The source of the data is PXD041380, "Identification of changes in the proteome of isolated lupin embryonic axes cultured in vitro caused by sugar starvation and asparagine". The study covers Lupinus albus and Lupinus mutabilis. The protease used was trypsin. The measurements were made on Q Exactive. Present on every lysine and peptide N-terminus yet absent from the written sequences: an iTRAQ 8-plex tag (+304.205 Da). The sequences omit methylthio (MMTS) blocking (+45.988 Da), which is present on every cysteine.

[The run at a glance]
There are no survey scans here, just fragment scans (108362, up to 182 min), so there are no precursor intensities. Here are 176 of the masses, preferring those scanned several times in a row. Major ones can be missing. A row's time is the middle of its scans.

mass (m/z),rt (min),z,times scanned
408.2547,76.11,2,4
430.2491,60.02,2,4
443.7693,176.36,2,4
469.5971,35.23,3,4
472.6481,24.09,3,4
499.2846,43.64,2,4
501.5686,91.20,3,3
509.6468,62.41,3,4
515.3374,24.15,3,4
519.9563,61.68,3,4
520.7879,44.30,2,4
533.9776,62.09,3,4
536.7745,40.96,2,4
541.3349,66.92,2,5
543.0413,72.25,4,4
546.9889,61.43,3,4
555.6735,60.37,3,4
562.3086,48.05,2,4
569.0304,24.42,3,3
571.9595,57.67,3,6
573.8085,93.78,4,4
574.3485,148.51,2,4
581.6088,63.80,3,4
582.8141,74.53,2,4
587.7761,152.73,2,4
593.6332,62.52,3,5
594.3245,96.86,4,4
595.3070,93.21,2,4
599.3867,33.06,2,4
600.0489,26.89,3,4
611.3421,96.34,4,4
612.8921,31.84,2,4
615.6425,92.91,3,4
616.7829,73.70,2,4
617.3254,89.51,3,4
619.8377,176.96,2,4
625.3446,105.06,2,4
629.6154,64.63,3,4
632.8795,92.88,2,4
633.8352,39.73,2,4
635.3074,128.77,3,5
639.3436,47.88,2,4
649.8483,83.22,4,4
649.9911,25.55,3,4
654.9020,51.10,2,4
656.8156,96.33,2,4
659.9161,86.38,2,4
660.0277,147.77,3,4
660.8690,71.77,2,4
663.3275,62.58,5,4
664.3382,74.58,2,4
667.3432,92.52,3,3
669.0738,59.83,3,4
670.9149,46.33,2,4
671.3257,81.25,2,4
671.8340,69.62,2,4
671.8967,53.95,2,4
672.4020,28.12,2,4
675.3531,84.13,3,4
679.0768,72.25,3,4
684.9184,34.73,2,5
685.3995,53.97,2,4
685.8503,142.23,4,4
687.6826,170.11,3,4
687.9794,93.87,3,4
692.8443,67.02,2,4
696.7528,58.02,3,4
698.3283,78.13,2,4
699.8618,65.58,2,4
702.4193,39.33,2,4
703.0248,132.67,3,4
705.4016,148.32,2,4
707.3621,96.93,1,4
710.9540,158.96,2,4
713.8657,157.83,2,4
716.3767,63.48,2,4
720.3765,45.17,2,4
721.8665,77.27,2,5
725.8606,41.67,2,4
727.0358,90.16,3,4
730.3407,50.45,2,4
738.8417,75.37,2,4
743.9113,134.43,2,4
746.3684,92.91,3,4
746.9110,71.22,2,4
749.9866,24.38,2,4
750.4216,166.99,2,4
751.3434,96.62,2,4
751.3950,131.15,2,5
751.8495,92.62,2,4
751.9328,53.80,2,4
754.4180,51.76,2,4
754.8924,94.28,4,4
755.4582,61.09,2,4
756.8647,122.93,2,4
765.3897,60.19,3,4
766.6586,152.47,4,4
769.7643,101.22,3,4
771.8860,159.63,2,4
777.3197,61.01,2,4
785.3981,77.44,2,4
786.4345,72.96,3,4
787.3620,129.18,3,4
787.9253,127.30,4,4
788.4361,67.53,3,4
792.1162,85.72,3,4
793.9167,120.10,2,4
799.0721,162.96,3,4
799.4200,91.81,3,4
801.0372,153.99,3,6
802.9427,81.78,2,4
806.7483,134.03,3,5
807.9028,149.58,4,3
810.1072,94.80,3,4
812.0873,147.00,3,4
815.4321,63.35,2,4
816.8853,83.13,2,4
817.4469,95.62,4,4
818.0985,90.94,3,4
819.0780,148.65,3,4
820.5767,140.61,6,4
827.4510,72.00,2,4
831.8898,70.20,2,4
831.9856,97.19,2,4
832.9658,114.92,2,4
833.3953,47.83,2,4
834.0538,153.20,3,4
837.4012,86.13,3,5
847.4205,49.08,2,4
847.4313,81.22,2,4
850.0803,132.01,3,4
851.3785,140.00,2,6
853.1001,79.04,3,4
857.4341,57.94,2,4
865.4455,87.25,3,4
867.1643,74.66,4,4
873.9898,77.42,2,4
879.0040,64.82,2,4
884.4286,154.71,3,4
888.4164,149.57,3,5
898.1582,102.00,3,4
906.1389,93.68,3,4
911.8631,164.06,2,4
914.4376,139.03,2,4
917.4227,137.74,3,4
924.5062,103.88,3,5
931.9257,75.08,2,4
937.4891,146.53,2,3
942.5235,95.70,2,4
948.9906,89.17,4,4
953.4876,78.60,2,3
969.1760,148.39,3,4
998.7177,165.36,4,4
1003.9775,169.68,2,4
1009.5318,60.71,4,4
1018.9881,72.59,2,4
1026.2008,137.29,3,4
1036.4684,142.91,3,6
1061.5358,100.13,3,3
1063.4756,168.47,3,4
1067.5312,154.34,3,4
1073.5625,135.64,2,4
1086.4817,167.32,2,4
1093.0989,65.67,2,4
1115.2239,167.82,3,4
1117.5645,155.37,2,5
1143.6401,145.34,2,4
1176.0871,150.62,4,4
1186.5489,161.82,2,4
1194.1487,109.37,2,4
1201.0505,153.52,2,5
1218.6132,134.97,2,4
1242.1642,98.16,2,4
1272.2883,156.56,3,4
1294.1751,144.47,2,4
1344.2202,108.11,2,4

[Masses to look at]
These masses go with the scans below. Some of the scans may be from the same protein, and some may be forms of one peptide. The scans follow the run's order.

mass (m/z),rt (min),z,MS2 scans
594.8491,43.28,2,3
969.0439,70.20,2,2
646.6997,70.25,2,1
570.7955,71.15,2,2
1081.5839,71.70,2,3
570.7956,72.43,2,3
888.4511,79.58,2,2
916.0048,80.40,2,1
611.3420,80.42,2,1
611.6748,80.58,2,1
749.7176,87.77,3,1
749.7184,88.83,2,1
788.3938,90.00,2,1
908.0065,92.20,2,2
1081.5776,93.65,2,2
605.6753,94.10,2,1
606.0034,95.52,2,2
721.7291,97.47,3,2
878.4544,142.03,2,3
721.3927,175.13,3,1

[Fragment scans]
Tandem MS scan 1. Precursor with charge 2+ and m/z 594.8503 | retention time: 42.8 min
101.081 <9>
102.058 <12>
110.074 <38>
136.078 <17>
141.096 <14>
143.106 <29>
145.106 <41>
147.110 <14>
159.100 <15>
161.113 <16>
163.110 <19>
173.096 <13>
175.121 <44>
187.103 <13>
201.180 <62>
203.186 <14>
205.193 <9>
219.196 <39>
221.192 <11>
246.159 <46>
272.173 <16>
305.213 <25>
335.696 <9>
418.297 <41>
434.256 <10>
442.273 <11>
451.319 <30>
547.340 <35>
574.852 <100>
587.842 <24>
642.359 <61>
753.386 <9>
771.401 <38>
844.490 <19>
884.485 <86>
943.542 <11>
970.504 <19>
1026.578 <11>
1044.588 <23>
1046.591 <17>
Peaks accounted for:
  175.121 y(1) +R
  246.159 y(2) +A
  642.359 y(6)
  771.401 y(7) +E
  418.297 b(1) +I
  547.340 b(2) +E
  943.542 b(6)
  753.386 y(7)-H2O
  305.213 intact tag
Candidate: IEPLGEAR - 0.95

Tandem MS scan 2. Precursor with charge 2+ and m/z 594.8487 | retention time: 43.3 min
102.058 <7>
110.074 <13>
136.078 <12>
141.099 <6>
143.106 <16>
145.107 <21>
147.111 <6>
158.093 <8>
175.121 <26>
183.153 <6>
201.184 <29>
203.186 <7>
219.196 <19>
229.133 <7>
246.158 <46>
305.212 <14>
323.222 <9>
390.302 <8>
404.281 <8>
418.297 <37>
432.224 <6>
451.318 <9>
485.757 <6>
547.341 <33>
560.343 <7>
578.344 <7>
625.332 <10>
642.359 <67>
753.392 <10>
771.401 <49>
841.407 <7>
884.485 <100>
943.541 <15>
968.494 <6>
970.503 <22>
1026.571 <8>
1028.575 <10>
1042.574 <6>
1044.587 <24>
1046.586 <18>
The same precursor as scan 1. Recurring here: that scan's b(1), b(2), b(6), y(1), y(2), y(6) and y(7).
Peaks accounted for:
  175.121 y(1) +R
  246.158 y(2) +A
  432.224 y(4) +GE
  642.359 y(6) +PL
  771.401 y(7) +E
  418.297 b(1) +I
  547.341 b(2) +E
  943.541 b(6)
  158.093 y(1)-NH3
  229.133 y(2)-NH3
  625.332 y(6)-NH3
  753.392 y(7)-H2O
  390.302 a(1)
  305.212 intact tag
Candidate: IEPLGEAR - 0.98

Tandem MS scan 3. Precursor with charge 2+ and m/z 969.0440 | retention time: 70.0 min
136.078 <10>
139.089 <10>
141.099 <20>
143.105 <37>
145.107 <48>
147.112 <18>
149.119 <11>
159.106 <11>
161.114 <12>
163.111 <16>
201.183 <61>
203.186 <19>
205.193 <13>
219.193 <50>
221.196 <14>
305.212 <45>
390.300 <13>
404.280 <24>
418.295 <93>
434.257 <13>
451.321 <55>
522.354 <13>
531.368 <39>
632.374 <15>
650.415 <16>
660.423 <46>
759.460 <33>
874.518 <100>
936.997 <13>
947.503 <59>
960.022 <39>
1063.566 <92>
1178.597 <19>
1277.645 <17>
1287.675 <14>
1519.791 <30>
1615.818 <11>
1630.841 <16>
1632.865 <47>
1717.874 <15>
Peaks accounted for:
  451.321 y(1) +K
  522.354 y(2) +A
  650.415 y(3) +Q
  1063.566 y(7)
  1178.597 y(8) +D
  1519.791 y(11) +LEV
  418.295 b(1) +I
  660.423 b(3) +LE
  874.518 b(5) +VD
  1287.675 b(9)
  390.300 a(1)
  305.212 intact tag
Candidate: ILEVDPSNDQAK - 0.50 or IIEVDPSNDQAK - 0.50

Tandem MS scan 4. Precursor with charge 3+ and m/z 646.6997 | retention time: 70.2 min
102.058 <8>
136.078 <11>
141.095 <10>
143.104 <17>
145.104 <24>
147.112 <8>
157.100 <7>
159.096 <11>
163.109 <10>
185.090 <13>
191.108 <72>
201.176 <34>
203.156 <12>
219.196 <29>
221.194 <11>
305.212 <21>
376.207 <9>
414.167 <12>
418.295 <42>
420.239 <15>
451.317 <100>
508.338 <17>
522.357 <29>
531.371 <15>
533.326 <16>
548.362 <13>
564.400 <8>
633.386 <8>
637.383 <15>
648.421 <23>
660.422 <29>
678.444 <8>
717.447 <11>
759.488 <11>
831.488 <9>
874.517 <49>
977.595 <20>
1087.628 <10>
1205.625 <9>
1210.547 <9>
Peaks accounted for:
  451.317 y(1) +K
  522.357 y(2) +A
  418.295 b(1) +I
  660.422 b(3) +LE
  759.488 b(4) +V
  874.517 b(5) +D
  633.386 y(3)-NH3
  305.212 intact tag
Candidate: ILEVDPSNDQAK at M+1 - 0.50 or IIEVDPSNDQAK at M+1 - 0.50

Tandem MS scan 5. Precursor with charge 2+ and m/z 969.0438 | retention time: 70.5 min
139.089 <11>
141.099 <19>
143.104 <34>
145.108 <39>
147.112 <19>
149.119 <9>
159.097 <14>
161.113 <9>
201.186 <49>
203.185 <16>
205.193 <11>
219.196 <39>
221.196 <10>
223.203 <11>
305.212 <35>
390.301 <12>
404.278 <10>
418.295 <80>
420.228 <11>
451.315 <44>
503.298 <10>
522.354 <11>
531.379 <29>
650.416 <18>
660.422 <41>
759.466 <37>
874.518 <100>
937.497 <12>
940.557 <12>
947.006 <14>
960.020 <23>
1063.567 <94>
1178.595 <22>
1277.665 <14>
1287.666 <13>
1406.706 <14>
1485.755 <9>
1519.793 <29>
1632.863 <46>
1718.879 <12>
Peaks accounted for:
  451.315 y(1) +K
  522.354 y(2) +A
  650.416 y(3) +Q
  1063.567 y(7)
  1178.595 y(8) +D
  1277.665 y(9) +V
  1406.706 y(10) +E
  1519.793 y(11) +L
  418.295 b(1) +I
  531.379 b(2) +L
  660.422 b(3) +E
  874.518 b(5) +VD
  1287.666 b(9)
  390.301 a(1)
  305.212 intact tag
Candidate: ILEVDPSNDQAK - 0.50 or IIEVDPSNDQAK - 0.50

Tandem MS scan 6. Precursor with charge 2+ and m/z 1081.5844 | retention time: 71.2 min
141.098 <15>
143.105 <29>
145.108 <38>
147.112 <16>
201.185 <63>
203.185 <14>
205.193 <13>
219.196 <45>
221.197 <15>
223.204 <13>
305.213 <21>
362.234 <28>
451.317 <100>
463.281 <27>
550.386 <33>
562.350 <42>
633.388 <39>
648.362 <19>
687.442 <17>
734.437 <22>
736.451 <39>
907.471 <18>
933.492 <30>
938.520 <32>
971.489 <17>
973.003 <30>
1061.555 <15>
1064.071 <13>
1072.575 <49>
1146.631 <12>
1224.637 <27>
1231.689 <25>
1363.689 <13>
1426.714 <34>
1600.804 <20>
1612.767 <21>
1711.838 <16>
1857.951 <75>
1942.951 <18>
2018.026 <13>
Peaks accounted for:
  451.317 y(1) +K
  550.386 y(2) +V
  736.451 y(4) +GE
  1600.804 y(13)
  362.234 b(1) +G
  463.281 b(2) +T
  562.350 b(3) +V
  633.388 b(4) +A
  734.437 b(5) +T
  938.520 b(7) +GF
  1224.637 b(10) +TAN
  1426.714 b(12) +SD
  1612.767 b(14) +GE
  1711.838 b(15) +V
  1072.575 p-H2O++
  305.213 intact tag
Candidate: GTVATGFTANSDGEVK - 0.99

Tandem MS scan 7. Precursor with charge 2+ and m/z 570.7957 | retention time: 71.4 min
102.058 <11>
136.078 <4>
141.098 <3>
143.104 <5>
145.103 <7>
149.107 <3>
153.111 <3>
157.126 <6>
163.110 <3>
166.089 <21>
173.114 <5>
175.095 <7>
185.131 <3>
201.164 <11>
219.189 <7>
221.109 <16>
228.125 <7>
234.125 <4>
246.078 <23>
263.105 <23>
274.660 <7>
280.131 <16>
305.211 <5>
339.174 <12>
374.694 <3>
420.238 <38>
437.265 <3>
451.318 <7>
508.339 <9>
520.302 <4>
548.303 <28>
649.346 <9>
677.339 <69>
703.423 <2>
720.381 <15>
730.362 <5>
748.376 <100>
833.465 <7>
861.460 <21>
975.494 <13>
Peaks accounted for:
  166.089 y(1) +F
  280.131 y(2) +N
  420.238 b(1) +D
  548.303 b(2) +Q
  677.339 b(3) +E
  748.376 b(4) +A
  861.460 b(5) +I
  975.494 b(6) +N
  263.105 y(2)-NH3
  730.362 b(4)-H2O
  520.302 a(2)
  649.346 a(3)
  720.381 a(4)
  833.465 a(5)
  305.211 intact tag
Candidate: DQEAINF - 0.99

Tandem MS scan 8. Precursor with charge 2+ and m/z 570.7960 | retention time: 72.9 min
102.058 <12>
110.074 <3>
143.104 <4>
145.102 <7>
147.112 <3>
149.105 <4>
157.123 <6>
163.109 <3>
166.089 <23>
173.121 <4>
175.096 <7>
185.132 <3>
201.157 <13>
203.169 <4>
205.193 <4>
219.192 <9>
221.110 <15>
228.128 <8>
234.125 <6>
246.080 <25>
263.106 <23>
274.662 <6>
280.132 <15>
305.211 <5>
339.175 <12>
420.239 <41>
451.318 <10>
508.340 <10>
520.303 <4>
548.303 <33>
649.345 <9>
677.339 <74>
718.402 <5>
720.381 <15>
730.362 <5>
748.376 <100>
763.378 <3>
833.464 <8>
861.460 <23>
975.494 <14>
Same precursor as scan 7, but 2 min later. Recurring here: that scan's b(1), b(2), b(3), b(4), b(5), b(6), y(1) and y(2).
Peaks accounted for:
  166.089 y(1) +F
  280.132 y(2) +N
  420.239 b(1) +D
  548.303 b(2) +Q
  677.339 b(3) +E
  748.376 b(4) +A
  861.460 b(5) +I
  975.494 b(6) +N
  263.106 y(2)-NH3
  730.362 b(4)-H2O
  520.303 a(2)
  649.345 a(3)
  720.381 a(4)
  833.464 a(5)
  305.211 intact tag
Candidate: DQEAINF - 0.99

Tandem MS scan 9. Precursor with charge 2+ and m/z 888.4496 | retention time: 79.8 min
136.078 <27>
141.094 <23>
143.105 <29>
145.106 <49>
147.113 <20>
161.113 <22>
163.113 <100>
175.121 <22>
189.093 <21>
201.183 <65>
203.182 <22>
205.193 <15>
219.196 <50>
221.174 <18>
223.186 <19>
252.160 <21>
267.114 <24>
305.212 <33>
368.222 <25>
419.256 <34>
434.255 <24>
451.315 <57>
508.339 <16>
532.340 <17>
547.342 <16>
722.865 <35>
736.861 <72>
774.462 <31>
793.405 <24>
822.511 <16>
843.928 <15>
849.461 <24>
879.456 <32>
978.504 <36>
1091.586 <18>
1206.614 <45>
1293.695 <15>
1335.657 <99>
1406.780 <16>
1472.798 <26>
Peaks accounted for:
  419.256 b(1) +N
  532.340 b(2) +L
  849.461 b(5) +TTD
  978.504 b(6) +E
  1091.586 b(7) +I
  1206.614 b(8) +D
  1335.657 b(9) +E
  736.861 b(10)++ +H
  793.405 b(11)++ +L
  843.928 b(12)++ +T
  305.212 intact tag
Candidate: NLTTDEIDEHLTA - 0.99

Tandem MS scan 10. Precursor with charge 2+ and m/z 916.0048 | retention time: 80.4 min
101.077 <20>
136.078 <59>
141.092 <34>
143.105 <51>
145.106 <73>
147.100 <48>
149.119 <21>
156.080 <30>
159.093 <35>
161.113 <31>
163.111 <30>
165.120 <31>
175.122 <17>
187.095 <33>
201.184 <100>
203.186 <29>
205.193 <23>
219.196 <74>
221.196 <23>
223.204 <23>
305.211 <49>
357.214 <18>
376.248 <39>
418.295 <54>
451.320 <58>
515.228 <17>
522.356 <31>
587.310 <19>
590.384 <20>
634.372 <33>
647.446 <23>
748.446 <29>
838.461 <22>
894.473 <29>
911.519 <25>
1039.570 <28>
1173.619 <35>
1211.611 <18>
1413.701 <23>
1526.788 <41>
Peaks accounted for:
  451.320 y(1) +K
  522.356 y(2) +A
  894.473 y(6)
  1413.701 y(11)
  418.295 b(1) +L
  634.372 b(3) +TD
  838.461 b(5) +FG
  305.211 intact tag
Candidate: LTDFGVQ[Deamidated]GADAK - 0.95

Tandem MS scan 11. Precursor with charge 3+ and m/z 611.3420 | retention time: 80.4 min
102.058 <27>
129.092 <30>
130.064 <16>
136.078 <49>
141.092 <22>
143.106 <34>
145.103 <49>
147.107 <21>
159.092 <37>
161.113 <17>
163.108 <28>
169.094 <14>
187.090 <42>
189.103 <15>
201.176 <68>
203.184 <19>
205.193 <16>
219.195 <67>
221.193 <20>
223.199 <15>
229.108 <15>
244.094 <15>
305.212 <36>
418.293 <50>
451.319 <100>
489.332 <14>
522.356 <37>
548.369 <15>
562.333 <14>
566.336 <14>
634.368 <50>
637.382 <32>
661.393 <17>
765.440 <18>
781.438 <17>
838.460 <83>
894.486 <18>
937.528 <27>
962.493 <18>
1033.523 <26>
Peaks accounted for:
  451.319 y(1) +K
  522.356 y(2) +A
  637.382 y(3) +D
  765.440 y(5) +GA
  894.486 y(6) +Q[Deamidated]
  418.293 b(1) +L
  634.368 b(3) +TD
  781.438 b(4) +F
  838.460 b(5) +G
  937.528 b(6) +V
  244.094 GAD internal
  305.212 intact tag
Candidate: LTDFGVQ[Deamidated]GADAK at M+1 - 0.85

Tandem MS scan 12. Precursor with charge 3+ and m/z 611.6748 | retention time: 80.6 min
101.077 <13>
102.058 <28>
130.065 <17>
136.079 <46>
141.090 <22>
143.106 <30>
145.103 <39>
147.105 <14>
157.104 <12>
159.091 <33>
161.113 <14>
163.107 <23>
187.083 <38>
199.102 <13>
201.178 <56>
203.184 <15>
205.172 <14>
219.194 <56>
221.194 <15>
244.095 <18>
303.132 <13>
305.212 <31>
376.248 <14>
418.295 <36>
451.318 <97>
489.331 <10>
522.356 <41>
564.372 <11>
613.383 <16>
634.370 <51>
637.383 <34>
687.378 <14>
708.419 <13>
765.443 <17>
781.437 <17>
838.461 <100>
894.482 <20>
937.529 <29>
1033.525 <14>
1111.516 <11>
Peaks accounted for:
  451.318 y(1) +K
  522.356 y(2) +A
  637.383 y(3) +D
  708.419 y(4) +A
  765.443 y(5) +G
  894.482 y(6) +Q[Deamidated]
  418.295 b(1) +L
  634.370 b(3) +TD
  781.437 b(4) +F
  838.461 b(5) +G
  937.529 b(6) +V
  244.095 GAD internal
  305.212 intact tag
Candidate: LTDFGVQ[Deamidated]GADAK at M+2 - 0.90

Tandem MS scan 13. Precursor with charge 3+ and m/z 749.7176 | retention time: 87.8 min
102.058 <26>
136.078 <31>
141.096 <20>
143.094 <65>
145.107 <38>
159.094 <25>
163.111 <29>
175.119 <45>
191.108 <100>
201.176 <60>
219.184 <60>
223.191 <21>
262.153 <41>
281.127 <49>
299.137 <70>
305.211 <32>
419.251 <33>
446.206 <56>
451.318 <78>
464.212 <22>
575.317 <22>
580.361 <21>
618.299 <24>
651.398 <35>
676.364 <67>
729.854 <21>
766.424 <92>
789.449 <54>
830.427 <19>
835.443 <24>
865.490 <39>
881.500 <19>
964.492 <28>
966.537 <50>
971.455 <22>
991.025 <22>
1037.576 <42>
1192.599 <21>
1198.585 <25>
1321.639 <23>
Peaks accounted for:
  175.119 y(1) +R
  575.317 y(5)
  676.364 y(6) +T
  789.449 y(7) +L
  419.251 b(1) +N
  835.443 b(5)
  964.492 b(6) +E
  1192.599 b(8) +ID
  1321.639 b(9) +E
  729.854 b(10)++ +H
  305.211 intact tag
Candidate: NLSTDEIDEHLTAISER - 0.99

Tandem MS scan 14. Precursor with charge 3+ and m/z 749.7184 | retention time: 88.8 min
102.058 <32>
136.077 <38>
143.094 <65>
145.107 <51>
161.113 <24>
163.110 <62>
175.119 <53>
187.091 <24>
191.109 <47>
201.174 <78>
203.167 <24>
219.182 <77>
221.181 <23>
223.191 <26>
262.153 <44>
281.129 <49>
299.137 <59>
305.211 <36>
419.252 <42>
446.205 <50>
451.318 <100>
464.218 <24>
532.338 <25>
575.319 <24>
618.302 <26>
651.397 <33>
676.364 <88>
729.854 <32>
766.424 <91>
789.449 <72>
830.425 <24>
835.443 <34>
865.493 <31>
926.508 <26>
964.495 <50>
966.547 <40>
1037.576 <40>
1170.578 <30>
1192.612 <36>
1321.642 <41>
The same precursor as scan 13. Shared peaks include that scan's b(6), b(8), b(9), b(10)++, y(1), y(5), y(6) and y(7).
Peaks accounted for:
  175.119 y(1) +R
  575.319 y(5)
  676.364 y(6) +T
  789.449 y(7) +L
  926.508 y(8) +H
  1170.578 y(10) +DE
  419.252 b(1) +N
  532.338 b(2) +L
  835.443 b(5) +STD
  964.495 b(6) +E
  1192.612 b(8) +ID
  1321.642 b(9) +E
  729.854 b(10)++ +H
  305.211 intact tag
Candidate: NLSTDEIDEHLTAISER - 0.99

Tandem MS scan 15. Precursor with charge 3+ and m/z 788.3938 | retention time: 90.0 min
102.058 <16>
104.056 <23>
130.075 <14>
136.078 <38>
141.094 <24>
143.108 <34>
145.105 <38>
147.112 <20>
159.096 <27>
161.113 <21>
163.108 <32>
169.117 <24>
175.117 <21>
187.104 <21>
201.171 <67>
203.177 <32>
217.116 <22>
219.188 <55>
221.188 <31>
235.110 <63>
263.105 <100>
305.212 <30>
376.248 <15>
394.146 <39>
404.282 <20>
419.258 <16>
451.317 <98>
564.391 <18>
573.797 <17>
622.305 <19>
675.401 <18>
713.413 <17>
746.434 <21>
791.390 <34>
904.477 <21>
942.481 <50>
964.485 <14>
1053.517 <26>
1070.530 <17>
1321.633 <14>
Peaks accounted for:
  791.390 y(7)
  904.477 y(8) +L
  419.258 b(1) +N
  964.485 b(6)
  1321.633 b(9) +IDE
  305.212 intact tag
Candidate: NLSTDEIDEHLTAISERD at M+1 - 0.80

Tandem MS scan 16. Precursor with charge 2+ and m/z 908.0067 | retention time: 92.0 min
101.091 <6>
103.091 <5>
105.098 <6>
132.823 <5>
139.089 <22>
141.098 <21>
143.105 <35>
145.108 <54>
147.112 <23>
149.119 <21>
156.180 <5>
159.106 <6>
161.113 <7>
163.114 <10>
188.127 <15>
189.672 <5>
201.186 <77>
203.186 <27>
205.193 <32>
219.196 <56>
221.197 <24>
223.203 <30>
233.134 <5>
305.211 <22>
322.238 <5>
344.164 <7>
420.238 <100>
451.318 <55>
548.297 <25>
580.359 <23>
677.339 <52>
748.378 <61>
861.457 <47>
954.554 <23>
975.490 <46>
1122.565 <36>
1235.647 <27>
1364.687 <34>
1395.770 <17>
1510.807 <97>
Relative to scan 8, the neutral mass is about 674.42 Da heavier. The peaks in common include that scan's b(1), b(2), b(3), b(4), b(5) and b(6). Moved by the same mass: that scan's y(2) to 954.554 (y(5) here).
Peaks accounted for:
  451.318 y(1) +K
  580.359 y(2) +E
  954.554 y(5) +NFL
  1395.770 y(9)
  420.238 b(1) +D
  548.297 b(2) +Q
  677.339 b(3) +E
  748.378 b(4) +A
  861.457 b(5) +I
  975.490 b(6) +N
  1122.565 b(7) +F
  1235.647 b(8) +L
  1364.687 b(9) +E
  305.211 intact tag
Candidate: DQEAINFLEK - 0.99

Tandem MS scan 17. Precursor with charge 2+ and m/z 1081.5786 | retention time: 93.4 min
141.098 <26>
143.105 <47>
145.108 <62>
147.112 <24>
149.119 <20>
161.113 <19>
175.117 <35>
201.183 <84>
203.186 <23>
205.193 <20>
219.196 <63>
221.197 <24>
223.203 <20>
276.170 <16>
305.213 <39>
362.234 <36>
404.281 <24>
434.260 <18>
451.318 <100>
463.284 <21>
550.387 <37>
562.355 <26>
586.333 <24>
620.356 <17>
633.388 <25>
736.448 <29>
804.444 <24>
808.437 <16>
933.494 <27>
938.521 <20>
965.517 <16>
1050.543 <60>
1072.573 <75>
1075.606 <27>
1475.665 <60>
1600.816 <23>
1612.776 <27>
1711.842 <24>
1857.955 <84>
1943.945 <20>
The same precursor as scan 6, but 22 min later. Shared peaks include scan 6's b(4), b(7), b(14), b(15), y(1), y(2), y(4) and y(13).
Peaks accounted for:
  451.318 y(1) +K
  550.387 y(2) +V
  736.448 y(4) +GE
  1600.816 y(13)
  362.234 b(1) +G
  463.284 b(2) +T
  562.355 b(3) +V
  633.388 b(4) +A
  938.521 b(7) +TGF
  1612.776 b(14)
  1711.842 b(15) +V
  1072.573 p-H2O++
  305.213 intact tag
Candidate: GTVATGFTANSDGEVK - 0.98

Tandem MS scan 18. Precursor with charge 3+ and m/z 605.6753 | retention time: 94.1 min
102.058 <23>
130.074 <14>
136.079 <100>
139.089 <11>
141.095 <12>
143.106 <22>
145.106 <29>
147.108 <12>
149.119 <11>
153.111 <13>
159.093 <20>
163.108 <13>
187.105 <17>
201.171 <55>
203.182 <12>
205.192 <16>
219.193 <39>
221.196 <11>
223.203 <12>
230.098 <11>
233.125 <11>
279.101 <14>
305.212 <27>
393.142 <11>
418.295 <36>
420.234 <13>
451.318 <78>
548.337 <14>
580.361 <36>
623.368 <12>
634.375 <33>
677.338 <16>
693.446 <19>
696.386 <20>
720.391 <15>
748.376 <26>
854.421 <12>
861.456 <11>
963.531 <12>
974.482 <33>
The same neutral mass as scan 16, at another charge, but 2 min later. Recurring here: that scan's b(1), b(3), b(4), b(5), y(1) and y(2).
Peaks accounted for:
  451.318 y(1) +K
  580.361 y(2) +E
  693.446 y(3) +L
  634.375 y(8)++
  420.234 b(1) +D
  677.338 b(3) +QE
  748.376 b(4) +A
  861.456 b(5) +I
  305.212 intact tag
Candidate: DQEAINFLEK - 0.99

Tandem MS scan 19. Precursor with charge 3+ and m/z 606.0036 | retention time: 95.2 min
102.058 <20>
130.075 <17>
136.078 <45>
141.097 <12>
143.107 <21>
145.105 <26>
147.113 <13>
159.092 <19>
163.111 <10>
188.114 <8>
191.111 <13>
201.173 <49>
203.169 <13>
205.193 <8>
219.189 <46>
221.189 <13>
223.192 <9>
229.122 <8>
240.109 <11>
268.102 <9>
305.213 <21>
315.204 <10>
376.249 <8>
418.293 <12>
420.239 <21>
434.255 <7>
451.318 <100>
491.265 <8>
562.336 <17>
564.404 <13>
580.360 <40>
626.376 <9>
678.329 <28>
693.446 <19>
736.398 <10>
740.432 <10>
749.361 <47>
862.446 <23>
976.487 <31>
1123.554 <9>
Compared with scan 18, this peptide measures about 0.98 Da heavier. Recurring here: that scan's b(1), y(1), y(2) and y(3). Shifted by that mass: that scan's b(3) to 678.329, b(4) to 749.361, b(5) to 862.446.
Peaks accounted for:
  451.318 y(1) +K
  580.360 y(2) +E
  693.446 y(3) +L
  420.239 b(1) +D
  678.329 b(3) +Q[Deamidated]E
  749.361 b(4) +A
  862.446 b(5) +I
  976.487 b(6) +N
  1123.554 b(7) +F
  305.213 intact tag
Candidate: DQ[Deamidated]EAINFLEK - 0.95

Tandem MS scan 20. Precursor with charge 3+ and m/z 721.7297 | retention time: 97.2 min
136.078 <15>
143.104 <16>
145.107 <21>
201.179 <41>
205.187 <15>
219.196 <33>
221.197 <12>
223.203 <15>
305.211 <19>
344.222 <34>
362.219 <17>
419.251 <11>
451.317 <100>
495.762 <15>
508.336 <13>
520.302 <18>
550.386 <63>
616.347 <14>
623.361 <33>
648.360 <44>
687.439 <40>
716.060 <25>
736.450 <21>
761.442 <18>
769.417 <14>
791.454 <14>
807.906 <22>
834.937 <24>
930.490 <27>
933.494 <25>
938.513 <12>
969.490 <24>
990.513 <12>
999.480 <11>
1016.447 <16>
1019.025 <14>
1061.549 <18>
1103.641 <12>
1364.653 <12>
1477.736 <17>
Peaks accounted for:
  451.317 y(1) +K
  550.386 y(2) +V
  736.450 y(4) +GE
  791.454 b(6)
  305.211 intact tag
Candidate: GTVATGFTANSDGEVK at M+1 - 0.80

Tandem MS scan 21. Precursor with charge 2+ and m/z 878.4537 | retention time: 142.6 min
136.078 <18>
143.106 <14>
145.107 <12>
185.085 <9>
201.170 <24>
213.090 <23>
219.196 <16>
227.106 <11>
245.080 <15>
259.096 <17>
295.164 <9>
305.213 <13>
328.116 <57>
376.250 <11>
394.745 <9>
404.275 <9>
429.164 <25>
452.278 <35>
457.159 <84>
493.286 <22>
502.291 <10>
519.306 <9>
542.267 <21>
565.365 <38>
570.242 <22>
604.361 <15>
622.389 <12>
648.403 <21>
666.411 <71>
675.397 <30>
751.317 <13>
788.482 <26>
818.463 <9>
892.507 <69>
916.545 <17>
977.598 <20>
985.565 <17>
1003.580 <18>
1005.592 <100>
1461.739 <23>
Peaks accounted for:
  295.164 y(2) +IY
  751.317 y(6)
  452.278 b(1) +F
  565.365 b(2) +L
  666.411 b(3) +T
  892.507 b(5) +PE
  1005.592 b(6) +I
  1461.739 b(10)
  648.403 b(3)-H2O
  977.598 a(6)
  328.116 PDD internal
  457.159 PDDE internal
  570.242 PDDEI internal
  305.213 intact tag
Candidate: FLTPEIPDDEIY - 0.99

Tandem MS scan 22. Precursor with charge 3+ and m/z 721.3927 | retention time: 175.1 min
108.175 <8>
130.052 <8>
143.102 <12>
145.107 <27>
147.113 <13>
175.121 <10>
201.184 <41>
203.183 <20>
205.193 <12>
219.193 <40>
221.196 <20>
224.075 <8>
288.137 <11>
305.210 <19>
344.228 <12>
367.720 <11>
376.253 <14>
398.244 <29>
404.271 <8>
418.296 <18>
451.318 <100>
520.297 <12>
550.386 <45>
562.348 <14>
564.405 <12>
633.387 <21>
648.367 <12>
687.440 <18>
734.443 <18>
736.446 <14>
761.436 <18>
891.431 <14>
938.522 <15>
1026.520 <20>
The same neutral mass as scan 6, at another charge, but 104 min later. Shared peaks include scan 6's b(3), b(4), b(7), y(1), y(2) and y(4).
Peaks accounted for:
  451.318 y(1) +K
  550.386 y(2) +V
  736.446 y(4) +GE
  562.348 b(3) +GTV
  633.387 b(4) +A
  938.522 b(7) +TGF
  305.210 intact tag
Candidate: GTVATGFTANSDGEVK - 0.90

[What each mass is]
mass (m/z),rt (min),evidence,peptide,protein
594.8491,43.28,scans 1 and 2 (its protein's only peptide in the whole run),IEPLGEAR,"Putative 3-hydroxyacyl-CoA dehydrogenase, Hydro-lyase, Isomerase (A0A6A4PK86) (rests on one peptide)"
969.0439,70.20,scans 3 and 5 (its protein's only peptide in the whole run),ILEVDPSNDQAK (I or L uncertain),Putative 43kDa postsynaptic protein (A0A6A5MX00) (rests on one peptide)
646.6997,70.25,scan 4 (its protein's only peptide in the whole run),ILEVDPSNDQAK at M+1 (I or L uncertain),Putative 43kDa postsynaptic protein (A0A6A5MX00) (rests on one peptide)
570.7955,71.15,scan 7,DQEAINF,Proteasome subunit alpha type (A0A6A4P205)
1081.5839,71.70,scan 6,GTVATGFTANSDGEVK,monodehydroascorbate reductase (NADH) (A0A6A4N632)
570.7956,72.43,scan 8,DQEAINF,Proteasome subunit alpha type (A0A6A4P205)
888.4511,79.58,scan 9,NLTTDEIDEHLTA,a variant or close relative of Proteasome subunit alpha type (A0A6A4P205)
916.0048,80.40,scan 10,LTDFGVQ[Deamidated]GADAK,monodehydroascorbate reductase (NADH) (A0A6A4N632)
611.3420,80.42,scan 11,LTDFGVQ[Deamidated]GADAK at M+1,monodehydroascorbate reductase (NADH) (A0A6A4N632)
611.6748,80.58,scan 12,LTDFGVQ[Deamidated]GADAK at M+2,monodehydroascorbate reductase (NADH) (A0A6A4N632)
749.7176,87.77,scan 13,NLSTDEIDEHLTAISER,Proteasome subunit alpha type (A0A6A4P205)
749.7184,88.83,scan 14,NLSTDEIDEHLTAISER,Proteasome subunit alpha type (A0A6A4P205)
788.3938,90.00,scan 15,NLSTDEIDEHLTAISERD at M+1 (uncertain),"Proteasome subunit alpha type (A0A6A4P205), if the peptide is right"
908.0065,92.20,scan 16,DQEAINFLEK,Proteasome subunit alpha type (A0A6A4P205)
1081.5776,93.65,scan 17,GTVATGFTANSDGEVK,monodehydroascorbate reductase (NADH) (A0A6A4N632)
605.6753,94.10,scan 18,DQEAINFLEK,Proteasome subunit alpha type (A0A6A4P205)
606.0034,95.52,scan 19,DQ[Deamidated]EAINFLEK,Proteasome subunit alpha type (A0A6A4P205)
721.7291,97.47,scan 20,GTVATGFTANSDGEVK at M+1 (uncertain),"monodehydroascorbate reductase (NADH) (A0A6A4N632), if the peptide is right"
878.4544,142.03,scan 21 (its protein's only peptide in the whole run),FLTPEIPDDEIY,ATP-dependent Clp protease proteolytic subunit (A0A6A5MTX7) (rests on one peptide)
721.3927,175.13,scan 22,GTVATGFTANSDGEVK,monodehydroascorbate reductase (NADH) (A0A6A4N632)

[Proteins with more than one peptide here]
- Scans 6, 10, 11, 12, 17 and 22: 2 peptides of monodehydroascorbate reductase (NADH) (Lalb_Chr25g0288551, A0A6A4N632, Lupinus albus). These scans cover residues 128-139 and 224-239 of its 433 residues. Scan 20 may belong here too.
- Scans 7, 8, 9, 13, 14, 16, 18 and 19: 4 peptides of Proteasome subunit alpha type (Lalb_Chr19g0134491, A0A6A4P205, Lupinus albus) or of its close relatives. Scan 15 may belong here too.